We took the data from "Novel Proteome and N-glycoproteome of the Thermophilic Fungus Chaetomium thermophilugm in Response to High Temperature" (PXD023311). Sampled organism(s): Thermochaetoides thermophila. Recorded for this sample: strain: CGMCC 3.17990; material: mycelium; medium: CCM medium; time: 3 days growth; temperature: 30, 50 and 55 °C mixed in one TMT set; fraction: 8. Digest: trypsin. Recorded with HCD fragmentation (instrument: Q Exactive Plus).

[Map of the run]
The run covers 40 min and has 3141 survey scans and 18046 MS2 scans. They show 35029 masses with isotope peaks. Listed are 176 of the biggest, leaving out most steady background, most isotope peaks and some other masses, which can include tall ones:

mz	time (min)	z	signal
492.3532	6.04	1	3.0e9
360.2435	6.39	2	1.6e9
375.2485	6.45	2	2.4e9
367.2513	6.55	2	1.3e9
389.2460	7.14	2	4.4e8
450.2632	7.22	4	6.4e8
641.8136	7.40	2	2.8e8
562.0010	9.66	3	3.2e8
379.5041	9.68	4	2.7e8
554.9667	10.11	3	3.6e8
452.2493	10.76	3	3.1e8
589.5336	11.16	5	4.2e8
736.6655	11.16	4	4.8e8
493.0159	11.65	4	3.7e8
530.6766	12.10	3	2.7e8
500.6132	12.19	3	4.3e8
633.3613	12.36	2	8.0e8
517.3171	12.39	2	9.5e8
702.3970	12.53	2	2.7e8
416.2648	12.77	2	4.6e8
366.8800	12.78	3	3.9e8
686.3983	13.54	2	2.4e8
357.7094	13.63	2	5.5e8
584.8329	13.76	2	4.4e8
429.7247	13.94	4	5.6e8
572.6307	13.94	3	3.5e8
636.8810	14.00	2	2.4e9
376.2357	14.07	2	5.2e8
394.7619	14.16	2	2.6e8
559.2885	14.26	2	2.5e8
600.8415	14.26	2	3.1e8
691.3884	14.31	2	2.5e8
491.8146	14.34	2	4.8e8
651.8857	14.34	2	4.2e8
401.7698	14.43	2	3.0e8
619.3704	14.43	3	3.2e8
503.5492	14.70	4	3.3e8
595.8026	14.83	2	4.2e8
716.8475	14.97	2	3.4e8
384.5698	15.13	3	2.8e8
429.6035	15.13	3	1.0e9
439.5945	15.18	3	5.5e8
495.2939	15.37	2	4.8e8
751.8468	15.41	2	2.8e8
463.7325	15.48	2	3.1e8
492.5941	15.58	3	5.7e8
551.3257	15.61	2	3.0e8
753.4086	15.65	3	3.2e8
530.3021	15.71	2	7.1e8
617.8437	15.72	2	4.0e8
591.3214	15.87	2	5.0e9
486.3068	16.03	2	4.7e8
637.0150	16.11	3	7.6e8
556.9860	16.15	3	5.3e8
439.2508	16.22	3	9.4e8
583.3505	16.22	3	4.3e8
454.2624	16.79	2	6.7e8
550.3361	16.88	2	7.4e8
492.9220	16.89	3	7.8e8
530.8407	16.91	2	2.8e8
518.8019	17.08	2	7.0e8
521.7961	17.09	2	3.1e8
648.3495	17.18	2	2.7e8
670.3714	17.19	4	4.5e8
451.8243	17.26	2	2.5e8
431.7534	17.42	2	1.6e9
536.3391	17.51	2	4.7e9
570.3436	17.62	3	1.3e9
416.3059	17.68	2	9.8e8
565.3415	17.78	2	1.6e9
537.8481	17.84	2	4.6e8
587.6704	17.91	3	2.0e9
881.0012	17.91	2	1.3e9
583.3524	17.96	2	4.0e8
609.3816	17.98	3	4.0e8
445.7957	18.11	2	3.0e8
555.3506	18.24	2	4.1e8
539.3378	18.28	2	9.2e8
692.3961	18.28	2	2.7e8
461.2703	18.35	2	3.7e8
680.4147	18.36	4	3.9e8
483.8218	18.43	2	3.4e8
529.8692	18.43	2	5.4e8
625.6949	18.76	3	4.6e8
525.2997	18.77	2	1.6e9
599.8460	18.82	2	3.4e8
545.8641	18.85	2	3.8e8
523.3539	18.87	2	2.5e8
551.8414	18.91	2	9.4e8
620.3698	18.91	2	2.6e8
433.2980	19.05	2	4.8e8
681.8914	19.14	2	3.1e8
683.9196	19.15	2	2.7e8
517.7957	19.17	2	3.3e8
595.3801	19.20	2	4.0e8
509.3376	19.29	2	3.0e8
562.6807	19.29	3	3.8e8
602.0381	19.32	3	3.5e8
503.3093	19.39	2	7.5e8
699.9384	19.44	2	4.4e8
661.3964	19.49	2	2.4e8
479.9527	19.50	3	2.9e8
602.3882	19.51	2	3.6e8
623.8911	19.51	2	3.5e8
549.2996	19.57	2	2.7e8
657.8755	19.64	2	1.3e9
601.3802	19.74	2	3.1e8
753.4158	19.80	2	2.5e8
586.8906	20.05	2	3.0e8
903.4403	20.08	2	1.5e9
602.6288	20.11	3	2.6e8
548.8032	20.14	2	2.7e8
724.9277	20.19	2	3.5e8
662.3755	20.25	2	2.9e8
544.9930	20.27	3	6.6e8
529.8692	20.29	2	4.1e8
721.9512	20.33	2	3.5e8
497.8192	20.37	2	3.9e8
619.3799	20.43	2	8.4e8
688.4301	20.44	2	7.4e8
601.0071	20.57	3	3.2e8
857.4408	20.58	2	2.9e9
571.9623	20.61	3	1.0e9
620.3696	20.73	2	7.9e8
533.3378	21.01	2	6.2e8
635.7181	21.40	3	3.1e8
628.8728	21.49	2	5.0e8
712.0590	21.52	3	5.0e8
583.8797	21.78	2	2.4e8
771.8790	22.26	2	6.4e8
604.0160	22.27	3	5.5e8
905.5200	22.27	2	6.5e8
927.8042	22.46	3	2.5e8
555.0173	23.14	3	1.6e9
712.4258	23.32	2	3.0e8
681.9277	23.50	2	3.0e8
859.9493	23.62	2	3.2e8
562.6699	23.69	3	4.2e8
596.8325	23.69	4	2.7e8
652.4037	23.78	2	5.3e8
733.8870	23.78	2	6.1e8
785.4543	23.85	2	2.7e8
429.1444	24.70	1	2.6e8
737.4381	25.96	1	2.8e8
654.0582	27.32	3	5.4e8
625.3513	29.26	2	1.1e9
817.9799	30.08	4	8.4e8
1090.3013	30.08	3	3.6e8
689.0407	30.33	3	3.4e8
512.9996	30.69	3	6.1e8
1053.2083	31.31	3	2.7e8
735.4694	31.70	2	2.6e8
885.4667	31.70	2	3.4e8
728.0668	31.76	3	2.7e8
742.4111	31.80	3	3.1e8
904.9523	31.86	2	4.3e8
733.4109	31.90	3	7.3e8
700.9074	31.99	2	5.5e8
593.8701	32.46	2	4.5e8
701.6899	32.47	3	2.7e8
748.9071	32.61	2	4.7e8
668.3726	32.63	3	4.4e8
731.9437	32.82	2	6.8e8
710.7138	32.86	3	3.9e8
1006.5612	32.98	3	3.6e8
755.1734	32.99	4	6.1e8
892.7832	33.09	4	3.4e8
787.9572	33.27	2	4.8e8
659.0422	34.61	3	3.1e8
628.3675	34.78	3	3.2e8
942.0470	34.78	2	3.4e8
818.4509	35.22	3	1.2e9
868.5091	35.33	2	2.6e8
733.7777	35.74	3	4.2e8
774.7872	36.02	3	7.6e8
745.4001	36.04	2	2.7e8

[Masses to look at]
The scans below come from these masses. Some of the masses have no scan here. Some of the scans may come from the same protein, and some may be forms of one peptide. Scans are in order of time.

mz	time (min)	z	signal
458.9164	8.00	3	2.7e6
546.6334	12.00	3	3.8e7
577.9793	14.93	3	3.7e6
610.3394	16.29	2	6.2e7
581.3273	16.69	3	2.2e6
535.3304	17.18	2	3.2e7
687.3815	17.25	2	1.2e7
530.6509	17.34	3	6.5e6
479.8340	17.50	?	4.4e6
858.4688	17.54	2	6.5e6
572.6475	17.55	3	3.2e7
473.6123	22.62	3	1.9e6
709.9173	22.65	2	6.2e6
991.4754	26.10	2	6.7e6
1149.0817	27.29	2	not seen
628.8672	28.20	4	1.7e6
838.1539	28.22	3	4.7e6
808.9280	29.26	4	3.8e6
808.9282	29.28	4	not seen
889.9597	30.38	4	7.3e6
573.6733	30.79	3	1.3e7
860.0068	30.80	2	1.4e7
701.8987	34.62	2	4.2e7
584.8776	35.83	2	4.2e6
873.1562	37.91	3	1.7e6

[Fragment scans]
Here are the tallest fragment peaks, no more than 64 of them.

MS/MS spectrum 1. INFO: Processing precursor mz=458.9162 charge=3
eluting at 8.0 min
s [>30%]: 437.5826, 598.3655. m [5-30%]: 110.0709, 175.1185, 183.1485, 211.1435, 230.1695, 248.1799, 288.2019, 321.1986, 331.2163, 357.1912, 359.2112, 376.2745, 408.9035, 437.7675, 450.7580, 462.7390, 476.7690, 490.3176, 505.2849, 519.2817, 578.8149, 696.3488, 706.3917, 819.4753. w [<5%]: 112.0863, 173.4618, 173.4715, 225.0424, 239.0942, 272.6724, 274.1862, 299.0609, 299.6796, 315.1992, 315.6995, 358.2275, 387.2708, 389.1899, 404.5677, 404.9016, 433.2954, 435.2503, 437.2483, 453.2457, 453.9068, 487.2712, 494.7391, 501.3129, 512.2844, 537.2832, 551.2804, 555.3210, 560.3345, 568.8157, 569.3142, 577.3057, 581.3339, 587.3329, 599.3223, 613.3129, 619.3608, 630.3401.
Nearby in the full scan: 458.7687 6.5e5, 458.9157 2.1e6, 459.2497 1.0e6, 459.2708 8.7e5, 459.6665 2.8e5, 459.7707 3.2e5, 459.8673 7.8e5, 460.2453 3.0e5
Candidates: {"[TMT6plex]-EM[Oxidation]RDPNIVR": "99%"}
Protein: Cyclin-dependent kinase 1 (CTHT_0041820, G0SAC8, Chaetomium thermophilum)
Matched peaks: immonium R-NH3 (112.09), y1 (175.12), tag ion (230.17), y2 (274.19), a1 (331.22), b1 (359.21), y3 (387.27), b4++ (389.19), y7++ (435.25), parent-CH4SO+++ (437.58), b6++ (494.74), y4 (501.31), b7++ (551.28), y5-NH3 (581.33), y5 (598.37)

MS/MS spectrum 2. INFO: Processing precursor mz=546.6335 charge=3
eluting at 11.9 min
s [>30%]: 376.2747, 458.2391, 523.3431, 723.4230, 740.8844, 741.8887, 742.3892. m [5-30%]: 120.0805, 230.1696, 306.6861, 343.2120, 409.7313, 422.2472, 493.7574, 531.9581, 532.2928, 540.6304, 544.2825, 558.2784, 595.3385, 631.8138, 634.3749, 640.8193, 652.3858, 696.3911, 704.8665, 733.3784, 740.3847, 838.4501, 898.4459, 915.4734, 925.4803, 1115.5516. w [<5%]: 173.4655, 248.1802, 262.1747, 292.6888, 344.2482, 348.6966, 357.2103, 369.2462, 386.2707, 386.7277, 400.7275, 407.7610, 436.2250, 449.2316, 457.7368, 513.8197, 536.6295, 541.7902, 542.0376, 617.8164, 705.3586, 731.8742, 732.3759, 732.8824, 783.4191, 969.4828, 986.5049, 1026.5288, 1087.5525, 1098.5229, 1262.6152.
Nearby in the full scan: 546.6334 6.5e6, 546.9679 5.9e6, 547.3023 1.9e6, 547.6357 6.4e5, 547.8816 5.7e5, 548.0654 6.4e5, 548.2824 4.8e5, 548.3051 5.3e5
Candidates: {"[TMT6plex]-RPETSDAEFK[TMT6plex]": "99%"}
Protein: methionine--tRNA ligase (CTHT_0026690, G0S6M0, Chaetomium thermophilum)
Matched peaks: immonium F (120.08), tag ion (230.17), y2++ (262.17), b3++ (306.69), b4-NH3++ (348.70), b4++ (357.21), y1 (376.27), b1 (386.27), b5++ (400.73), b6-H2O++ (449.23), b6++ (458.24), b7++ (493.76), y2 (523.34), parent-H2O+++ (540.63), b8++ (558.28), b3-NH3 (595.34), y9-H2O++ (617.82), b9++ (631.81), y3-H2O (634.37), y3 (652.39), b4-NH3 (696.39), y4 (723.42), b5-NH3 (783.42), y5 (838.45), b6-NH3 (898.45), b6 (915.47), y6 (925.48), b7-NH3 (969.48), b7 (986.50), y7 (1026.53), a8 (1087.55), b8-NH3 (1098.52), b8 (1115.55), b9 (1262.62)

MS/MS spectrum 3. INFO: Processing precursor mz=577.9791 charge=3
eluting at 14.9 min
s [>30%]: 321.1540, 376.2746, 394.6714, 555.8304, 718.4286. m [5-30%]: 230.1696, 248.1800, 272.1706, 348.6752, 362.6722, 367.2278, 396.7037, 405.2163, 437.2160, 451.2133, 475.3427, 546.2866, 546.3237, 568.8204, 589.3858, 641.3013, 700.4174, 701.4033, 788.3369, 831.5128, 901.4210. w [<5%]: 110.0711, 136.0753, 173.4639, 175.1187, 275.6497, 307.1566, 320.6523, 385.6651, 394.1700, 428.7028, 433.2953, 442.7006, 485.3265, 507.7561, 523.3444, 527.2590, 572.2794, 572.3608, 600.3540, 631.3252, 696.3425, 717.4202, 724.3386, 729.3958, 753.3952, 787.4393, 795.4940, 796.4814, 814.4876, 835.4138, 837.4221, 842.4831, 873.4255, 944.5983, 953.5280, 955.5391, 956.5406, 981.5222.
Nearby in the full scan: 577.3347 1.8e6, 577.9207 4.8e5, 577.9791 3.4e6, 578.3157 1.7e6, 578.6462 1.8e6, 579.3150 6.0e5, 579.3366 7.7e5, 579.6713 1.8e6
Candidates: {"[TMT6plex]-HC[Carbamidomethyl]NM[Oxidation]ILENVK[TMT6plex]": "99%"}
Protein: Delta(14)-sterol reductase (CTHT_0022090, G0S405, Chaetomium thermophilum)
Matched peaks: immonium H (110.07), tag ion (230.17), b3++ (321.15), b1 (367.23), y1 (376.27), b4-H2O++ (385.67), b4++ (394.67), b5-NH3++ (442.70), b5++ (451.21), y2 (475.34), b6++ (507.76), b2 (527.26), y7++ (546.32), b7++ (572.28), y3-NH3 (572.36), y3 (589.39), b3 (641.30), y4-H2O (700.42), y4-NH3 (701.40), y4 (718.43), b4-CH4SO (724.34), b4 (788.34), y5-NH3 (814.49), y5 (831.51), b5-CH4SO (837.42), a5 (873.43), b5 (901.42), y6 (944.60)

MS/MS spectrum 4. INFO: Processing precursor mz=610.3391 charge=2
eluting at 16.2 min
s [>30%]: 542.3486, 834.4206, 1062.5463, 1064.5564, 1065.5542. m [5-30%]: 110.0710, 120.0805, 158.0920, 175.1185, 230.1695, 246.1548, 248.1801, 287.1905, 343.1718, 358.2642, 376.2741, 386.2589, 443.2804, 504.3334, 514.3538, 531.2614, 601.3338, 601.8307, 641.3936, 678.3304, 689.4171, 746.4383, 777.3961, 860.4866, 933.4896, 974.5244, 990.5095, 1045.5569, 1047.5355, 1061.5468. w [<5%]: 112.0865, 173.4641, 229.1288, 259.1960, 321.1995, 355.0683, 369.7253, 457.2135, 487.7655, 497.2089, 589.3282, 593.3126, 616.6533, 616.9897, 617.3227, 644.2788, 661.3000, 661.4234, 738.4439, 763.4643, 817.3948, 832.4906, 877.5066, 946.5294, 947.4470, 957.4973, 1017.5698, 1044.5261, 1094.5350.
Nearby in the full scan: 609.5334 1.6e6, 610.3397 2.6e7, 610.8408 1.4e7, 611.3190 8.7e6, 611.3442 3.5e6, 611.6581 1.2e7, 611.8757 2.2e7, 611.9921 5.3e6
Candidates: {"[TMT6plex]-GVGVFGNNAR": "99%"}
Protein: methionine--tRNA ligase (CTHT_0026690, G0S6M0, Chaetomium thermophilum)
Matched peaks: immonium R-NH3 (112.09), immonium F (120.08), y1-NH3 (158.09), y1 (175.12), y2-NH3 (229.13), tag ion (230.17), y2 (246.15), a1 (259.20), b1 (287.19), y3-NH3 (343.17), a2 (358.26), b2 (386.26), b3 (443.28), y4-NH3 (457.21), a4 (514.35), y5 (531.26), b4 (542.35), parent-H2O++ (601.33), parent-NH3++ (601.83), y6-NH3 (661.30), a5 (661.42), y6 (678.33), b5 (689.42), b6 (746.44), y7 (777.40), y8-NH3 (817.39), a7 (832.49), y8 (834.42), b7 (860.49), y9 (933.49), a8 (946.53), b8-NH3 (957.50), b8 (974.52), a9 (1017.57), b9 (1045.56)

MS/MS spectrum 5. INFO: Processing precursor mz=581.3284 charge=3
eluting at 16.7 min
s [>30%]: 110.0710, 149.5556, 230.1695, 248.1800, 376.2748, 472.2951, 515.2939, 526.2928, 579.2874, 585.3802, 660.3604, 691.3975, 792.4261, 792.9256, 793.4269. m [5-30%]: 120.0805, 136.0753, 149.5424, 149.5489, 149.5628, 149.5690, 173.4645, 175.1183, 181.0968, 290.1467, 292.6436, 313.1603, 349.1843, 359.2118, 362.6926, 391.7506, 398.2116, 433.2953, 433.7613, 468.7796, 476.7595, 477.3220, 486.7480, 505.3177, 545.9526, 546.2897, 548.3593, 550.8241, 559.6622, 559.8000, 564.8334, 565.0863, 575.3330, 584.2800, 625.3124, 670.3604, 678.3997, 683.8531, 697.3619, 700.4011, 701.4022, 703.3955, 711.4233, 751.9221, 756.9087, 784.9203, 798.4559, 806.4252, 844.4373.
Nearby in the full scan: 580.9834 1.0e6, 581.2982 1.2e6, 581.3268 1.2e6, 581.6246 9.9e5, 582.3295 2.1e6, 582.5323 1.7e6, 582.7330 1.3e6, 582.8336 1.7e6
Candidates: {"[TMT6plex]-K[TMT6plex]YGEDWEK[TMT6plex]": "95%"}
Protein: Delta(14)-sterol reductase (CTHT_0022090, G0S405, Chaetomium thermophilum)
Matched peaks: immonium Y (136.08), tag ion (230.17), y1 (376.27), b4++ (468.78), y2 (505.32), b5++ (526.29), b7++ (683.85), y3 (691.40), y4 (806.43)

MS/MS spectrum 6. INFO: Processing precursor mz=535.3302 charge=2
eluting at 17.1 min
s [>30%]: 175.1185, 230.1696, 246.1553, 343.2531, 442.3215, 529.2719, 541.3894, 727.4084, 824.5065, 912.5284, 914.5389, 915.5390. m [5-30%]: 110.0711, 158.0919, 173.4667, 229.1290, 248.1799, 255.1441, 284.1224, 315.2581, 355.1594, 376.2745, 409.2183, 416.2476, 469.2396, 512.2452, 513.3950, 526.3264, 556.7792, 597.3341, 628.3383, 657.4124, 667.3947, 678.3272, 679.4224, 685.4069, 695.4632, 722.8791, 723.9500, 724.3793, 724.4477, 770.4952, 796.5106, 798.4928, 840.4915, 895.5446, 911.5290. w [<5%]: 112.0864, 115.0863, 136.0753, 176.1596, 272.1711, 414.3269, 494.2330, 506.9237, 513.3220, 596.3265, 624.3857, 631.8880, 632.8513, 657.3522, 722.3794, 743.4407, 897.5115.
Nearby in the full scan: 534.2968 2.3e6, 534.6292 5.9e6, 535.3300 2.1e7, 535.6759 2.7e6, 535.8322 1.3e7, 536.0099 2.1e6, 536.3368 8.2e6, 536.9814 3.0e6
Candidates: {"[TMT6plex]-IVVPGEAR": "99%"}
Protein: Delta(14)-sterol reductase (CTHT_0022090, G0S405, Chaetomium thermophilum)
Matched peaks: immonium R-NH3 (112.09), y1-NH3 (158.09), y1 (175.12), y2-NH3 (229.13), tag ion (230.17), y2 (246.16), int PGE (284.12), a1 (315.26), b1 (343.25), int PGEA (355.16), a2 (414.33), b2 (442.32), y5-NH3 (512.25), a3 (513.40), parent-H2O++ (526.33), y5 (529.27), b3 (541.39), y6 (628.34), b5 (695.46), y7 (727.41), a6 (796.51), b6 (824.51), b7 (895.54)

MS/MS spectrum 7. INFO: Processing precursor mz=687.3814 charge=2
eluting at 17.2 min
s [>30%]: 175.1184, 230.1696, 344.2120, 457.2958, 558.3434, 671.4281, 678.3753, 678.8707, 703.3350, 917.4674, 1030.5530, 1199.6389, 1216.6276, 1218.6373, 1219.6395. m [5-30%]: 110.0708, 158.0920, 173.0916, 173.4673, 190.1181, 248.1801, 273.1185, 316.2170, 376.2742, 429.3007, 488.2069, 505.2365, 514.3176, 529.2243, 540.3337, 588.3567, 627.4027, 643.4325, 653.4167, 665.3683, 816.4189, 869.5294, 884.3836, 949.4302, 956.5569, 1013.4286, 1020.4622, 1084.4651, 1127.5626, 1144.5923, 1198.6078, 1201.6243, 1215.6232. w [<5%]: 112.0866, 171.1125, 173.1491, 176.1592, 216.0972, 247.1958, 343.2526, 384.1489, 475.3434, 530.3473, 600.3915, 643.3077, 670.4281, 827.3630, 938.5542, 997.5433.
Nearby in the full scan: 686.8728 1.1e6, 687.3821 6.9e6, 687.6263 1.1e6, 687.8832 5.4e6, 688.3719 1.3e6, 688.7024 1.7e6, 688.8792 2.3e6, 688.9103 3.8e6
Candidates: {"[TMT6plex]-NLTLPTSQDR": "99%"}
Protein: Uncharacterized protein (CTHT_0016300, G0S281, Chaetomium thermophilum)
Matched peaks: immonium R-NH3 (112.09), y1-NH3 (158.09), y1 (175.12), int SQ (216.10), tag ion (230.17), y2-NH3 (273.12), a1 (316.22), b1 (344.21), a2 (429.30), b2 (457.30), y4-NH3 (488.21), y4 (505.24), int PTSQD (529.22), a3 (530.35), b3-H2O (540.33), b3 (558.34), a4 (643.43), b4-H2O (653.42), b4 (671.43), parent-H2O++ (678.38), parent-NH3++ (678.87), y6 (703.34), y7 (816.42), b6 (869.53), y8 (917.47), b7-H2O (938.55), b7 (956.56), y9 (1030.55), b9 (1199.64)

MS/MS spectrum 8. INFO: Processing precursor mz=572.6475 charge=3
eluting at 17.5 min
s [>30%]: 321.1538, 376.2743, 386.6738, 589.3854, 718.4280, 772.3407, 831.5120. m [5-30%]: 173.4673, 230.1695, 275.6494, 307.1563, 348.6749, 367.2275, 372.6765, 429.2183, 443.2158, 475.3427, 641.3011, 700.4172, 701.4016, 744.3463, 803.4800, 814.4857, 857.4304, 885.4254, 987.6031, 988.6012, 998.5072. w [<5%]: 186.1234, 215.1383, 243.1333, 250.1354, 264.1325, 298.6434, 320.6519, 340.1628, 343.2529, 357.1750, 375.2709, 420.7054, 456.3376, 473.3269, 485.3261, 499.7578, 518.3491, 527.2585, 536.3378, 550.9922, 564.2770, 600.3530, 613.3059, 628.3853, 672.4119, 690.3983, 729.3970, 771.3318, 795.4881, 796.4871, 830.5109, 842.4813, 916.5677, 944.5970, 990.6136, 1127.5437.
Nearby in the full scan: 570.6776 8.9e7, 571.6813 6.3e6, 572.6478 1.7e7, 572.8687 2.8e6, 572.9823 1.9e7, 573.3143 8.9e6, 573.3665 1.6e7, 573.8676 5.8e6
Relative to scan 3, the neutral mass is about 15.99 Da lighter. The peaks in common include scan 3's b3, b3++, y1, y2, y3, y4, y5 and y6. Shifted by that mass, divided by the ion's charge: that scan's b4 to 772.34, b4++ to 386.67, b5 to 885.43, b5++ to 443.22, b6++ to 499.76.
Candidates: {"[TMT6plex]-HC[Carbamidomethyl]NMILENVK[TMT6plex]": "99%"}
Protein: Delta(14)-sterol reductase (CTHT_0022090, G0S405, Chaetomium thermophilum)
Matched peaks: int LE-CO (215.14), tag ion (230.17), int LE (243.13), b2++ (264.13), b3++ (321.15), int LEN (357.18), b1 (367.23), y1 (376.27), b4++ (386.67), b5++ (443.22), y2 (475.34), b6++ (499.76), b2 (527.26), b7++ (564.28), y3 (589.39), a3 (613.31), b3 (641.30), y4-H2O (700.42), y4-NH3 (701.40), y4 (718.43), a4 (744.35), b4 (772.34), y5-NH3 (814.49), y5 (831.51), a5 (857.43), b5 (885.43), y6 (944.60), b6 (998.51), b7 (1127.54)

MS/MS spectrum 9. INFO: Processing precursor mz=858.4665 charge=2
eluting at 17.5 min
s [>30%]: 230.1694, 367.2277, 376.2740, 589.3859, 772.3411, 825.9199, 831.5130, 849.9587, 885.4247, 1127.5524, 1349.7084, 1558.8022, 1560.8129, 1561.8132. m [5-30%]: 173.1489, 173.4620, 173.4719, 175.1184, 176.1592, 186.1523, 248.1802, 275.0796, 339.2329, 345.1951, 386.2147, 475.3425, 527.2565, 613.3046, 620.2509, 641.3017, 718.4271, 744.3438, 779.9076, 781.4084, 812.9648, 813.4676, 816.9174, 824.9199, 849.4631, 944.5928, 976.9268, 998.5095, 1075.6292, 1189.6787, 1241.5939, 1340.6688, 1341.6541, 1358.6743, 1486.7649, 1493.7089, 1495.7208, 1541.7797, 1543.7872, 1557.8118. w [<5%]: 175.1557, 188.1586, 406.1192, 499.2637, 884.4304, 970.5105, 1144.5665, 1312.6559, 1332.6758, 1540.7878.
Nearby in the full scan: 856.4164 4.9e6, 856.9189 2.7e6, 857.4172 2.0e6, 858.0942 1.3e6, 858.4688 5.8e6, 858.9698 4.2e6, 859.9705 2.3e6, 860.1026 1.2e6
Same neutral mass as scan 8, in a different charge state and at about the same time. The peaks in common include that scan's b6, b7, y1, y2, y3, y4, y5 and y6.
Candidates: {"[TMT6plex]-HC[Carbamidomethyl]NMILENVK[TMT6plex]": "99%"}
Protein: Delta(14)-sterol reductase (CTHT_0022090, G0S405, Chaetomium thermophilum)
Matched peaks: tag ion (230.17), int C[Carbamidomethyl]N (275.08), a1 (339.23), b1 (367.23), y1 (376.27), int C[Carbamidomethyl]NM (406.12), y2 (475.34), a2 (499.26), b2 (527.26), y3 (589.39), a3 (613.30), b3 (641.30), y4 (718.43), a4 (744.34), b4 (772.34), y5 (831.51), parent-H2O++ (849.46), parent-NH3++ (849.96), b5 (885.42), y6 (944.59), a6 (970.51), b6 (998.51), y7 (1075.63), b7 (1127.55), y8 (1189.68), b8 (1241.59), y9-NH3 (1332.68), b9 (1340.67), y9 (1349.71)

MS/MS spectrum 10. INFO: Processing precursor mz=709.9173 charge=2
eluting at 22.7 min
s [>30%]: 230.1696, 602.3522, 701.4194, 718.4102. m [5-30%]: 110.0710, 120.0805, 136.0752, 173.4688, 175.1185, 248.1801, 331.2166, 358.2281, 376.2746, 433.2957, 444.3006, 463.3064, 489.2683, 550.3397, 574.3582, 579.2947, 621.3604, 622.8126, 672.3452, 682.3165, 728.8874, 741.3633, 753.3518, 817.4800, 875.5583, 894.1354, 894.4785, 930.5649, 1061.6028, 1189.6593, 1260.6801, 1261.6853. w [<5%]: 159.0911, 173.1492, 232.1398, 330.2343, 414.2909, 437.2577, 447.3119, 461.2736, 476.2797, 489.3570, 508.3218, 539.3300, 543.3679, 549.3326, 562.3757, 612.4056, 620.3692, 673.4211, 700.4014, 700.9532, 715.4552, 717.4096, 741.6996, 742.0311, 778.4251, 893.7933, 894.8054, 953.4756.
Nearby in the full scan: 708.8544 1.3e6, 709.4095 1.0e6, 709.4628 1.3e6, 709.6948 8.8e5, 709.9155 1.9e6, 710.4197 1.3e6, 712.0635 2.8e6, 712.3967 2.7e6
Candidates: {"[TMT6plex]-QMIVPGMGK[TMT6plex]": "99%"}
Protein: Adenylyltransferase and sulfurtransferase uba4 (uba4, G0SC54, Chaetomium thermophilum)
Matched peaks: tag ion (230.17), a1 (330.23), b1 (358.23), y1 (376.27), y2 (433.30), a2 (461.27), b2 (489.27), a3 (574.36), b3 (602.35), y4 (621.36), a4 (673.42), b4 (701.42), y5 (718.41), y6 (817.48), y7 (930.56), y8 (1061.60)

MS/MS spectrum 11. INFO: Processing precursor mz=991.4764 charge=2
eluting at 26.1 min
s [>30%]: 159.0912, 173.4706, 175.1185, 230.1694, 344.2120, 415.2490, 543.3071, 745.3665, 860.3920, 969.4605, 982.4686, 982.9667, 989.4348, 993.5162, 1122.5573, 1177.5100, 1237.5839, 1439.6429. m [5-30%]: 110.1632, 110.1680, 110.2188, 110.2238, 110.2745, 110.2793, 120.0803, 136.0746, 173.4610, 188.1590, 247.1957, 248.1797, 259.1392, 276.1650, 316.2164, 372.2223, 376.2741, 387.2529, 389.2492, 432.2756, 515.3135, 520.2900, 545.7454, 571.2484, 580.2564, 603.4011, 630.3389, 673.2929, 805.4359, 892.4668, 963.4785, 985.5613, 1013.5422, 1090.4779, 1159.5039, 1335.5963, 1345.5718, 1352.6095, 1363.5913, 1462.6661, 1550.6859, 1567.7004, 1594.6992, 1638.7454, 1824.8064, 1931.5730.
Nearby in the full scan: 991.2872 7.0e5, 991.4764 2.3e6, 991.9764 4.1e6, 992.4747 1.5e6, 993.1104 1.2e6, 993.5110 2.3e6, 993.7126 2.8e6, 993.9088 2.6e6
Candidates: {"[TMT6plex]-NAQSDDETSWVMLTR": "99%"}
Protein: Uncharacterized protein (CTHT_0040760, G0SA25, Chaetomium thermophilum)
Matched peaks: immonium W (159.09), y1 (175.12), tag ion (230.17), y2-NH3 (259.14), y2 (276.17), a1 (316.22), b1 (344.21), y3-NH3 (372.22), a2 (387.25), y3 (389.25), b2 (415.25), a3 (515.31), y4 (520.29), b3 (543.31), b4 (630.34), b5 (745.37), y6 (805.44), b6 (860.39), y7 (892.47), parent-H2O++ (982.47), parent-NH3++ (982.97), b7 (989.43), y8 (993.52), b8 (1090.48), y9 (1122.56), b9-H2O (1159.50), b9 (1177.51), y10 (1237.58), y11-NH3 (1335.60), b10-H2O (1345.57), y11 (1352.61), b10 (1363.59), y12 (1439.64), b11 (1462.67), y13-NH3 (1550.69), y13 (1567.70), y14 (1638.75)

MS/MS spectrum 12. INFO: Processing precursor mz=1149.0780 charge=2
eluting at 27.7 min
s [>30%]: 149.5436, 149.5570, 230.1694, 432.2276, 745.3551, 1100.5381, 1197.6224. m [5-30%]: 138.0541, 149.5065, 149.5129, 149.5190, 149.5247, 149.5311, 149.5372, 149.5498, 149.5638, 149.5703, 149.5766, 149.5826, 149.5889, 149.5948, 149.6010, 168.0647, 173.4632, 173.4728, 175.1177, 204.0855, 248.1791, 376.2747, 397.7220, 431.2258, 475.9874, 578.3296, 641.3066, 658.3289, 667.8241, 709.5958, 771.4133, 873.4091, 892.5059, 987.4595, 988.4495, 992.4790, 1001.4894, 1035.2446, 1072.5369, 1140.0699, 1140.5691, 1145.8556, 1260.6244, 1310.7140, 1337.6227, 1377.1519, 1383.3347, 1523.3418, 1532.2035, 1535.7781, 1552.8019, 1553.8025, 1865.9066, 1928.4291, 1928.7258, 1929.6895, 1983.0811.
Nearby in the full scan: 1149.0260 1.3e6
Candidates: {"[TMT6plex]-SDPTDQNIPVTELPEWAR": "99%"}
Protein: RNA helicase (CTHT_0009470, G0S0B9, Chaetomium thermophilum)
Matched peaks: y1 (175.12), tag ion (230.17), b2 (432.23), y5-NH3 (641.31), y5 (658.33), b5 (745.36), y6 (771.41), b6 (873.41), b7 (987.46), y8 (1001.49), a8 (1072.54), b8 (1100.54), parent-H2O++ (1140.07), parent-NH3++ (1140.57), y10 (1197.62), y11 (1310.71), y13-NH3 (1535.78), y13 (1552.80), y13 isotope (1553.80), b15 (1865.91)

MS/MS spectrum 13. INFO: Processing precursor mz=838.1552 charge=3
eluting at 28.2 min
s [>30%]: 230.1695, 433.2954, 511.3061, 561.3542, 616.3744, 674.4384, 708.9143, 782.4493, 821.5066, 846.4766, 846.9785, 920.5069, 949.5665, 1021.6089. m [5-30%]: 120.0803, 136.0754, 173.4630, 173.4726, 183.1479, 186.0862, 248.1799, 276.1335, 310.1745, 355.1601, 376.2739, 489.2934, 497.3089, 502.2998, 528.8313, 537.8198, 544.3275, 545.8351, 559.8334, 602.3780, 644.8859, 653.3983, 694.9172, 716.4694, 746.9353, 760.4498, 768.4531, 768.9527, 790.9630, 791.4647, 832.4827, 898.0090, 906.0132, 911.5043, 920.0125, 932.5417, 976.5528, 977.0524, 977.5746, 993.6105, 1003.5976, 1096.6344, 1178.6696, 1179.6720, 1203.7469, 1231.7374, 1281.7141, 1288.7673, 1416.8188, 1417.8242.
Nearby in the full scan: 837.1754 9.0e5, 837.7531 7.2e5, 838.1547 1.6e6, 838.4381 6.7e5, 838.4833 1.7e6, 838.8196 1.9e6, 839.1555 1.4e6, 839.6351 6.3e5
Candidates: {"[TMT6plex]-K[TMT6plex]Q[Deamidated]FGTPIGQFQFIQGK[TMT6plex]": "99%"}
Protein: Isovaleryl-CoA dehydrogenase-like protein (CTHT_0013310, G0S1E5, Chaetomium thermophilum)
Matched peaks: immonium F (120.08), int GQ (186.09), tag ion (230.17), int QF (276.13), y1 (376.27), y2 (433.30), b5-H2O++ (502.30), b5++ (511.31), y3-NH3 (544.33), b6++ (559.83), y3 (561.35), b7++ (616.37), b8++ (644.89), y4 (674.44), b9++ (708.91), b2 (716.47), b10++ (782.45), y5 (821.51), parent-NH3+++ (832.48), b11++ (846.48), b11++ isotope (846.98), b12-NH3++ (911.50), b12++ (920.01), b12++ isotope (920.51), y6-NH3 (932.54), y6 (949.57), b13++ (976.55), b13++ isotope (977.05), a5 (993.61), b5-H2O (1003.60), b5 (1021.61), y7 (1096.63), a7 (1203.75), b7 (1231.74), y9 (1281.71), b8 (1288.77), b9 (1416.82), b9 isotope (1417.82)

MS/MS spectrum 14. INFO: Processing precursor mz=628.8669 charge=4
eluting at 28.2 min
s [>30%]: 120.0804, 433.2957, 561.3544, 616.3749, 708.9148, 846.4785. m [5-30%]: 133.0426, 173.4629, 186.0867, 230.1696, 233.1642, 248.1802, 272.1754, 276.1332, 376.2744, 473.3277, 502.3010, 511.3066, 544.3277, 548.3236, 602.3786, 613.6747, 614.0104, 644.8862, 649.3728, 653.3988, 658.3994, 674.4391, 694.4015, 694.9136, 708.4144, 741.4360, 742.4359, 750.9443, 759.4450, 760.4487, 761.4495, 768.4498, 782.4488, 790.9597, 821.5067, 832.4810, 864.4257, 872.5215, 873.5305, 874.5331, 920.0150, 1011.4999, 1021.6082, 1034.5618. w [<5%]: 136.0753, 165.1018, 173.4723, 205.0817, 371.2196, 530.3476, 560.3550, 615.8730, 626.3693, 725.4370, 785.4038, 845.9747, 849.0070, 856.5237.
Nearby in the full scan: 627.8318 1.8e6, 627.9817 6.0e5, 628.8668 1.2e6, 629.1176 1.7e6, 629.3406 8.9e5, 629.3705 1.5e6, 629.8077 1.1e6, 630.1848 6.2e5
Same neutral mass as scan 13, at another charge and at about the same time. The peaks in common include scan 13's b10++, b11++, b12++, y1, y2, y3, y4 and y5.
Candidates: {"[TMT6plex]-K[TMT6plex]Q[Deamidated]FGTPIGQFQFIQGK[TMT6plex]": "95%"}
Protein: Isovaleryl-CoA dehydrogenase-like protein (CTHT_0013310, G0S1E5, Chaetomium thermophilum)
Matched peaks: immonium F (120.08), int GQ (186.09), tag ion (230.17), int QF (276.13), y1 (376.27), y2 (433.30), b5-H2O++ (502.30), b5++ (511.31), y3-NH3 (544.33), y3 (561.35), b7++ (616.37), b8++ (644.89), y4 (674.44), b9++ (708.91), b10++ (782.45), y5 (821.51), b11++ (846.48), b12++ (920.02), b5 (1021.61)

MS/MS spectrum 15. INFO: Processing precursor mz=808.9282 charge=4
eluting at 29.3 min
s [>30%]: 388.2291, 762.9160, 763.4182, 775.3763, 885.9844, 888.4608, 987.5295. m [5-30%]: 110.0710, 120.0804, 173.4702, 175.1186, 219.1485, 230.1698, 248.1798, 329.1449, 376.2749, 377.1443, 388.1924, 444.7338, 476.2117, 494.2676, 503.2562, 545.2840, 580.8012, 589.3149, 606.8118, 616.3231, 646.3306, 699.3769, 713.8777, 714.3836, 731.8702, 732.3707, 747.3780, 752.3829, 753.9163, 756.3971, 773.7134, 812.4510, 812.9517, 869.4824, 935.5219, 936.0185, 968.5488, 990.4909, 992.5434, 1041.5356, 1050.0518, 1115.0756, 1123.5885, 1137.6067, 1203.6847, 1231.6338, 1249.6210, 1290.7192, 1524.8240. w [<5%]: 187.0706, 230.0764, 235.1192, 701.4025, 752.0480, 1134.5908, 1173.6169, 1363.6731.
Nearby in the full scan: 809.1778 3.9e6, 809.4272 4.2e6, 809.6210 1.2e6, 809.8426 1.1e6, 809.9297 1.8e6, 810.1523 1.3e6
Candidates: {"[TMT6plex]-GSNTGELVFDNVFVPHSHVLGPVNGGVRV": "99%"}
Protein: Isovaleryl-CoA dehydrogenase-like protein (CTHT_0013310, G0S1E5, Chaetomium thermophilum)
Matched peaks: immonium H (110.07), immonium F (120.08), int GE (187.07), int DN (230.08), tag ion (230.17), int PH (235.12), int DNV (329.14), int FDN (377.14), int VFDN (476.21), b4 (589.31), b5 (646.33), y14++ (714.38), a6 (747.38), y15-H2O++ (753.92), y15++ (762.92), y15++ isotope (763.42), b6 (775.38), y16++ (812.45), y16++ isotope (812.95), y17++ (885.98), b7 (888.46), y18++ (935.52), y18++ isotope (936.02), b8 (987.53), y19++ (992.54), y20-NH3++ (1041.54), y20++ (1050.05), y21-NH3++ (1115.08), y21++ (1123.59), b9 (1134.59), y12 (1203.68), b10 (1249.62), y13 (1290.72), b11 (1363.67), y15 (1524.82)

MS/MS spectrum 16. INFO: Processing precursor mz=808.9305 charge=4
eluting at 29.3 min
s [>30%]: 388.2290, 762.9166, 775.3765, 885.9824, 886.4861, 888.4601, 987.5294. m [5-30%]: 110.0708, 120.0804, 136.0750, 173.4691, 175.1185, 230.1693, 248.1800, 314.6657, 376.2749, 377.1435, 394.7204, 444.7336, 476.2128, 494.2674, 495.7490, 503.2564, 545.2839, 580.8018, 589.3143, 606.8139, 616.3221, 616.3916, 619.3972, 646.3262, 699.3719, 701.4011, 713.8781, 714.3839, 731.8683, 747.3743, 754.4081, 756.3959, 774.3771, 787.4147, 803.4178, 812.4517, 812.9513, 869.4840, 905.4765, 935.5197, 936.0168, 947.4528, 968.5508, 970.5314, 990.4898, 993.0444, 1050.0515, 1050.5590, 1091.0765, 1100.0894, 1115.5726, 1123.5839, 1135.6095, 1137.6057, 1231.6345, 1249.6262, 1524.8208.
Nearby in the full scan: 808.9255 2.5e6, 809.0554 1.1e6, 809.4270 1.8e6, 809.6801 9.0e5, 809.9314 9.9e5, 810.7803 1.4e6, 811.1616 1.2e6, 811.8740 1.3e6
Same precursor as scan 15 and at about the same time. Shared peaks include scan 15's y14++, y15, y15++, y16++, y17++, y18++, y20++ and y21++.
Candidates: {"[TMT6plex]-GSNTGELVFDNVFVPHSHVLGPVNGGVRV": "90%"}
Protein: Isovaleryl-CoA dehydrogenase-like protein (CTHT_0013310, G0S1E5, Chaetomium thermophilum)
Matched peaks: immonium H (110.07), immonium F (120.08), tag ion (230.17), int FDN (377.14), int VFDN (476.21), b4 (589.31), b5 (646.33), y14++ (714.38), a6 (747.37), y15-NH3++ (754.41), y15++ (762.92), b6 (775.38), y16++ (812.45), y16++ isotope (812.95), y17++ (885.98), y17++ isotope (886.49), b7 (888.46), y18++ (935.52), y18++ isotope (936.02), b8 (987.53), y20++ (1050.05), y20++ isotope (1050.56), y21++ (1123.58), b10-H2O (1231.63), b10 (1249.63), y15 (1524.82)

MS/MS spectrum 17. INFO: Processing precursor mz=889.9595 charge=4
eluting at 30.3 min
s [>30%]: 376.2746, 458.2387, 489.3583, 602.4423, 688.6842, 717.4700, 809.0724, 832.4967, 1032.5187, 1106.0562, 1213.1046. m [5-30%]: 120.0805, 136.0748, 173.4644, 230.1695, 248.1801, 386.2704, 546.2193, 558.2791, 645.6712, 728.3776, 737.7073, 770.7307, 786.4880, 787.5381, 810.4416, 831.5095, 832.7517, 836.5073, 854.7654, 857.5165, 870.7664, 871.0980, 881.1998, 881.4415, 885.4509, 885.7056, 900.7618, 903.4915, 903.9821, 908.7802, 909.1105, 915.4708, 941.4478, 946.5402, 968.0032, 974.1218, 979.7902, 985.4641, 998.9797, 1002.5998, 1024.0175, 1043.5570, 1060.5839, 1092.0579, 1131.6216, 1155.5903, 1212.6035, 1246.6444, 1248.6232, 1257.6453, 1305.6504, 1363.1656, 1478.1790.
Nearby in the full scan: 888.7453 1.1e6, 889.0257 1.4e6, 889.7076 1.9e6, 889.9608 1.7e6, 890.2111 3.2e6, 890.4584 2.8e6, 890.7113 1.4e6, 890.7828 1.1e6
Candidates: {"[TMT6plex]-RPETSDAEFK[TMT6plex]WEEFVDANN[Deamidated]NDLLK[TMT6plex] at M+1": "50%", "[TMT6plex]-RPETSDAEFK[TMT6plex]WEEFVDANNN[Deamidated]DLLK[TMT6plex] at M+1": "40%"}
Protein: methionine--tRNA ligase (CTHT_0026690, G0S6M0, Chaetomium thermophilum)
Matched peaks, assuming the first: immonium F (120.08), tag ion (230.17), y1 (376.27), b1 (386.27), b6++ (458.24), y2 (489.36), b8++ (558.28), y3 (602.44), b12+++ (645.67), b13+++ (688.68), y4 (717.47), b14+++ (737.71), b15+++ (770.73), b16+++ (809.07), b10++ (810.44), y5 (831.51), b17+++ (832.75), b18+++ (870.77), b18+++ isotope (871.10), parent-NH3++++ (885.45), parent-NH3++++ isotope (885.71), b19+++ (909.11), b6 (915.47), y6 (946.54), b12++ (968.00), b21+++ (985.46), b13-NH3++ (1024.02), b13++ (1032.52), y7-NH3 (1043.56), y7 (1060.58), b14++ (1106.06), y8 (1131.62), b15++ (1155.59), b16++ (1213.10), y9 (1246.64), b17++ (1248.62), b18++ (1305.65), b19++ (1363.17)

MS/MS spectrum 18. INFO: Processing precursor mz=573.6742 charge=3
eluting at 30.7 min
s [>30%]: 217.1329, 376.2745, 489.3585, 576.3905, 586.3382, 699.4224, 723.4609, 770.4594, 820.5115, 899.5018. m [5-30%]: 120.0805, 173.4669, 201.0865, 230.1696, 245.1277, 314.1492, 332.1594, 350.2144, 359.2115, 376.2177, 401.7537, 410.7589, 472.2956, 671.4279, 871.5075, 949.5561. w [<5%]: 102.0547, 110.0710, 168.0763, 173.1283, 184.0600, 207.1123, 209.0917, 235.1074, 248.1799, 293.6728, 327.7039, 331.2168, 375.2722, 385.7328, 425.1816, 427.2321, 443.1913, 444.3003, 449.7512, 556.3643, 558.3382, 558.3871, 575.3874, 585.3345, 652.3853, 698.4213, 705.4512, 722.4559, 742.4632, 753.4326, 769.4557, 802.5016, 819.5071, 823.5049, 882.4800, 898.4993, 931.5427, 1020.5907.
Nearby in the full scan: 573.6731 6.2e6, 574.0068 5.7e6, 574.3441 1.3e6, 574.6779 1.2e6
Candidates: {"[TMT6plex]-ELNIAEPFSLK[TMT6plex]": "99%"}
Protein: Uncharacterized protein (CTHT_0040760, G0SA25, Chaetomium thermophilum)
Matched peaks: immonium E (102.05), immonium F (120.08), int AE (201.09), int FS-CO (207.11), int PF-CO (217.13), tag ion (230.17), int FS (235.11), int PF (245.13), int PFS-H2O (314.15), a1 (331.22), int PFS (332.16), b1 (359.21), y1 (376.27), y5-H2O++ (401.75), y5++ (410.76), a2 (444.30), b2 (472.30), y2 (489.36), a3 (558.34), y3 (576.39), b3 (586.34), a4 (671.43), b4 (699.42), y4-H2O (705.45), y4 (723.46), a5 (742.46), b5-NH3 (753.43), b5 (770.46), y5-H2O (802.50), y5 (820.51), a6 (871.51), b6-NH3 (882.48), b6 (899.50), y6-H2O (931.54), y6 (949.56), y7 (1020.59)

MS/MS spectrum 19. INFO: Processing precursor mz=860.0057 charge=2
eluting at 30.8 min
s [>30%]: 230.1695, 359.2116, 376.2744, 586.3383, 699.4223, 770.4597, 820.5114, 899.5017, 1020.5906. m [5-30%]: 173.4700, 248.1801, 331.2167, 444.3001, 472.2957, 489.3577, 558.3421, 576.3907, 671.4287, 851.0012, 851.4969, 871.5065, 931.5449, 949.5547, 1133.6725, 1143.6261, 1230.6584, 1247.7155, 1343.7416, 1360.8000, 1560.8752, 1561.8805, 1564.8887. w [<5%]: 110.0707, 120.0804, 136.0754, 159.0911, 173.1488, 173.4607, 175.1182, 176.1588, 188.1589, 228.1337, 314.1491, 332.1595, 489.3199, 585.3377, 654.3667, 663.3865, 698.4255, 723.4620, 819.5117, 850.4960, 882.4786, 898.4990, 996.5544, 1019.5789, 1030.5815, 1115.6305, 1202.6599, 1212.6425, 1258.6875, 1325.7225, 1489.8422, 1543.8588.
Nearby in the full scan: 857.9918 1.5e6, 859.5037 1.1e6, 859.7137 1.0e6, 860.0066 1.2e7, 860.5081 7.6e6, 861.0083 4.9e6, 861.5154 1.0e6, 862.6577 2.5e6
The same neutral mass as scan 18, in a different charge state and at about the same time. Shared peaks include that scan's b6, y1, y2, y3, y4, y5, y6 and y7.
Candidates: {"[TMT6plex]-ELNIAEPFSLK[TMT6plex]": "99%"}
Protein: Uncharacterized protein (CTHT_0040760, G0SA25, Chaetomium thermophilum)
Matched peaks: immonium F (120.08), int LN (228.13), tag ion (230.17), int PFS-H2O (314.15), a1 (331.22), int PFS (332.16), b1 (359.21), y1 (376.27), a2 (444.30), b2 (472.30), y2 (489.36), a3 (558.34), y3 (576.39), b3 (586.34), a4 (671.43), b4 (699.42), y4 (723.46), b5 (770.46), y5 (820.51), parent-H2O++ (851.00), parent-NH3++ (851.50), a6 (871.51), b6-NH3 (882.48), b6 (899.50), y6-H2O (931.54), y6 (949.55), b7 (996.55), y7 (1020.59), a8 (1115.63), y8 (1133.67), b8 (1143.63), a9 (1202.66), b9-H2O (1212.64), b9 (1230.66), y9 (1247.72), b10-H2O (1325.72), b10 (1343.74), y10 (1360.80)

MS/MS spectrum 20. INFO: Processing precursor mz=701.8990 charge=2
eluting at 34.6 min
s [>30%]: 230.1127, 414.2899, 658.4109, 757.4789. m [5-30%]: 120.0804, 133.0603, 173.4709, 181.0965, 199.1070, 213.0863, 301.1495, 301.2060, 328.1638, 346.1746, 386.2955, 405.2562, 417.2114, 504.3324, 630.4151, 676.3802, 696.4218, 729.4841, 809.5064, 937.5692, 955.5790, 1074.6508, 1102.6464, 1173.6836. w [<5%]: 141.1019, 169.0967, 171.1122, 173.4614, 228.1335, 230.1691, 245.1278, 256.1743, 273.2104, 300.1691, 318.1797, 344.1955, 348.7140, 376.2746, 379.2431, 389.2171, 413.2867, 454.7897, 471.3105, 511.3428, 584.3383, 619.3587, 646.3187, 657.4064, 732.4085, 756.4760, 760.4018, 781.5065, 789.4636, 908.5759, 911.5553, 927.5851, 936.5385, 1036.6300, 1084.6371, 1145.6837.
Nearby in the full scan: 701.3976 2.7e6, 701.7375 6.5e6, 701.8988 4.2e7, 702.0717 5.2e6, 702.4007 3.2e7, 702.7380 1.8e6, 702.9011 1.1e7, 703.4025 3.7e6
Candidates: {"[TMT6plex]-ALPFVPTFAPN": "99%"}
Protein: Arylalkylamine N-acetyltransferase-like protein (CTHT_0029640, G0S8E9, Chaetomium thermophilum)
Matched peaks: immonium F (120.08), y1 (133.06), int AP-CO (141.10), int AP (169.10), int PT-CO (171.11), int PT-H2O (181.10), int PT (199.11), y2-NH3 (213.09), y2 (230.11), tag ion (230.17), int PF (245.13), a1 (273.21), y3 (301.15), b1 (301.21), int PTF-H2O (328.16), int PFV (344.20), int PTF (346.17), a2 (386.30), b2 (414.29), int PTFA (417.21), b3 (511.34), a4 (630.42), y6 (646.32), b4 (658.41), a5 (729.48), b5 (757.48), a7 (927.59), b7-H2O (937.57), b7 (955.58), a8 (1074.65), b8-H2O (1084.64), b8 (1102.65), a9 (1145.68), b9 (1173.68)

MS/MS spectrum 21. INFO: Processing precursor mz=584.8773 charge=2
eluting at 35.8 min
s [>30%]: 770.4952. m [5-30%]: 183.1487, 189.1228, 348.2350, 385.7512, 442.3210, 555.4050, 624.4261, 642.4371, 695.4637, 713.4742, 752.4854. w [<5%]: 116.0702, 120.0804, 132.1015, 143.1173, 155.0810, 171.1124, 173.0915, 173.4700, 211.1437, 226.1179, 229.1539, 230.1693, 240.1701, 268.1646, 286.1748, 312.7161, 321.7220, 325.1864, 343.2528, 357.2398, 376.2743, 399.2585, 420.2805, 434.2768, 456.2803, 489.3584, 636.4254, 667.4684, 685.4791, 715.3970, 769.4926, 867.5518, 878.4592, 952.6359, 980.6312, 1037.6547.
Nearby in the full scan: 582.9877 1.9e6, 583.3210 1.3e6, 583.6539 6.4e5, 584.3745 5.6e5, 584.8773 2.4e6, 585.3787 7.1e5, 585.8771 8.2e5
Candidates: {"[TMT6plex]-LVLSAGPLGL": "99%"}
Protein: Isovaleryl-CoA dehydrogenase-like protein (CTHT_0013310, G0S1E5, Chaetomium thermophilum)
Matched peaks: y1 (132.10), int GP (155.08), y2-H2O (171.11), int PL-CO (183.15), y2 (189.12), int PL (211.14), int AGP (226.12), tag ion (230.17), int GPL (268.16), int GPLG (325.19), b1 (343.25), y4 (399.26), b2 (442.32), y5 (456.28), b3 (555.41), b4-H2O (624.43), b4 (642.44), a5 (685.48), b5-H2O (695.46), b5 (713.47), b6-H2O (752.49), b6 (770.50), b7 (867.55), a8 (952.64), b8 (980.63), b9 (1037.65)

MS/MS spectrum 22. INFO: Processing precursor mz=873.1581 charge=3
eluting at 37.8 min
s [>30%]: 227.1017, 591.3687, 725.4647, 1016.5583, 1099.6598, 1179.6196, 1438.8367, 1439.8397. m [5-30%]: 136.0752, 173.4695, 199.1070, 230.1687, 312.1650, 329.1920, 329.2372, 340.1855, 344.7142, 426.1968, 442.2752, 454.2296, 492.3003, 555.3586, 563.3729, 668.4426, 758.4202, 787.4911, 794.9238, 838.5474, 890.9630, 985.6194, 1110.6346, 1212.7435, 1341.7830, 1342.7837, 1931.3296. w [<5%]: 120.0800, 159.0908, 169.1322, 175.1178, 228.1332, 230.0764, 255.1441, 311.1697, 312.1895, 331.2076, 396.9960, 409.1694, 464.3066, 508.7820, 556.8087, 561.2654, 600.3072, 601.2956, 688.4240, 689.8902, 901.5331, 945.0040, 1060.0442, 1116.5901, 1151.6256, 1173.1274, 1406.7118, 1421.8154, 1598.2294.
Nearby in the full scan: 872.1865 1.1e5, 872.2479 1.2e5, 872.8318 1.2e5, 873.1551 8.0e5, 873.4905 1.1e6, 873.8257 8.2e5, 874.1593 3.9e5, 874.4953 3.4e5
Candidates: {"[TMT6plex]-VYVPVNDYPEINFIGLLIGPR": "99%"}
Protein: Branchpoint-bridging protein (CTHT_0068240, G0SH06, Chaetomium thermophilum)
Matched peaks: immonium F (120.08), immonium Y (136.08), y1 (175.12), int PE-CO (199.11), int PE (227.10), int IN (228.13), int ND (230.08), tag ion (230.17), y2-NH3 (255.14), int PVN (311.17), y3-NH3 (312.17), y3 (329.19), b1 (329.24), int PEI (340.19), int PVND (426.20), y4 (442.28), int PEIN (454.23), a2 (464.31), b2 (492.30), y5 (555.36), a3 (563.37), b3 (591.37), int PEINF (601.30), y6 (668.44), b4 (688.42), y7 (725.46), b5 (787.49), y8 (838.55), b6 (901.53), y9 (985.62), b7 (1016.56), y10 (1099.66), a8 (1151.63), b8 (1179.62), y11 (1212.74), y12 (1341.78), y12 isotope (1342.78), y13-NH3 (1421.82), y13 (1438.84), y13 isotope (1439.84)

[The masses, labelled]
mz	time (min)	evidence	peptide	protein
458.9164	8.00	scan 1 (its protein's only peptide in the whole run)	[TMT6plex]-EM[Oxidation]RDPNIVR	Cyclin-dependent kinase 1 (G0SAC8) (rests on one peptide)
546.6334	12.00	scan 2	[TMT6plex]-RPETSDAEFK[TMT6plex]	methionine--tRNA ligase (G0S6M0)
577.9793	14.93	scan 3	[TMT6plex]-HC[Carbamidomethyl]NM[Oxidation]ILENVK[TMT6plex]	Delta(14)-sterol reductase (G0S405)
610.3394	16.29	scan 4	[TMT6plex]-GVGVFGNNAR	methionine--tRNA ligase (G0S6M0)
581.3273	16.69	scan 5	[TMT6plex]-K[TMT6plex]YGEDWEK[TMT6plex]	Delta(14)-sterol reductase (G0S405)
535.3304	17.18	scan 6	[TMT6plex]-IVVPGEAR	Delta(14)-sterol reductase (G0S405)
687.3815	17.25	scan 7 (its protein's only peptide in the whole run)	[TMT6plex]-NLTLPTSQDR	Uncharacterized protein (G0S281) (rests on one peptide)
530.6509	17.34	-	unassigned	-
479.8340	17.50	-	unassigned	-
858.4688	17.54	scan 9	[TMT6plex]-HC[Carbamidomethyl]NMILENVK[TMT6plex]	Delta(14)-sterol reductase (G0S405)
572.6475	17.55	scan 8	[TMT6plex]-HC[Carbamidomethyl]NMILENVK[TMT6plex]	Delta(14)-sterol reductase (G0S405)
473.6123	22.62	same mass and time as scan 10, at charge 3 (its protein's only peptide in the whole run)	[TMT6plex]-QMIVPGMGK[TMT6plex]	uba4 (rests on one peptide)
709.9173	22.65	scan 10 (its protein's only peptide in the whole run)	[TMT6plex]-QMIVPGMGK[TMT6plex]	uba4 (rests on one peptide)
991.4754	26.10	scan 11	[TMT6plex]-NAQSDDETSWVMLTR	Uncharacterized protein (G0SA25)
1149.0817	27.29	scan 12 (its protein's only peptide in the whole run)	[TMT6plex]-SDPTDQNIPVTELPEWAR	RNA helicase (G0S0B9) (rests on one peptide)
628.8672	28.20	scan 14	[TMT6plex]-K[TMT6plex]Q[Deamidated]FGTPIGQFQFIQGK[TMT6plex]	Isovaleryl-CoA dehydrogenase-like protein (G0S1E5)
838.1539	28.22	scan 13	[TMT6plex]-K[TMT6plex]Q[Deamidated]FGTPIGQFQFIQGK[TMT6plex]	Isovaleryl-CoA dehydrogenase-like protein (G0S1E5)
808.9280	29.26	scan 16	[TMT6plex]-GSNTGELVFDNVFVPHSHVLGPVNGGVRV	Isovaleryl-CoA dehydrogenase-like protein (G0S1E5)
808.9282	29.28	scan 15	[TMT6plex]-GSNTGELVFDNVFVPHSHVLGPVNGGVRV	Isovaleryl-CoA dehydrogenase-like protein (G0S1E5)
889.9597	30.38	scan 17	[TMT6plex]-RPETSDAEFK[TMT6plex]WEEFVDANN[Deamidated]NDLLK[TMT6plex] at M+1 (uncertain)	methionine--tRNA ligase (G0S6M0)
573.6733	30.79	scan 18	[TMT6plex]-ELNIAEPFSLK[TMT6plex]	Uncharacterized protein (G0SA25)
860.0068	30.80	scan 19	[TMT6plex]-ELNIAEPFSLK[TMT6plex]	Uncharacterized protein (G0SA25)
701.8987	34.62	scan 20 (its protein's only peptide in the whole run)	[TMT6plex]-ALPFVPTFAPN	Arylalkylamine N-acetyltransferase-like protein (G0S8E9) (rests on one peptide)
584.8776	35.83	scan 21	[TMT6plex]-LVLSAGPLGL	Isovaleryl-CoA dehydrogenase-like protein (G0S1E5)
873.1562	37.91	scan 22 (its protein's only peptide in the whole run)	[TMT6plex]-VYVPVNDYPEINFIGLLIGPR	Branchpoint-bridging protein (G0SH06) (rests on one peptide)

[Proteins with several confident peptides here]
- Scans 2, 4 and 17: 3 peptides of methionine--tRNA ligase (CTHT_0026690, G0S6M0, Chaetomium thermophilum). These scans cover residues 375-384 and 401-424 of its 676 residues.
- Scans 3, 5, 6, 8 and 9: 3 peptides of Delta(14)-sterol reductase (CTHT_0022090, G0S405, Chaetomium thermophilum). These scans cover residues 426-433, 465-472 and 544-553 of its 592 residues.
- Scans 11, 18 and 19: 2 peptides of Uncharacterized protein (CTHT_0040760, G0SA25, Chaetomium thermophilum). These scans cover residues 73-87 and 116-126 of its 300 residues.
- Scans 13, 14, 15, 16 and 21: 3 peptides of Isovaleryl-CoA dehydrogenase-like protein (CTHT_0013310, G0S1E5, Chaetomium thermophilum). These scans cover residues 258-286, 296-305 and 321-336 of its 439 residues.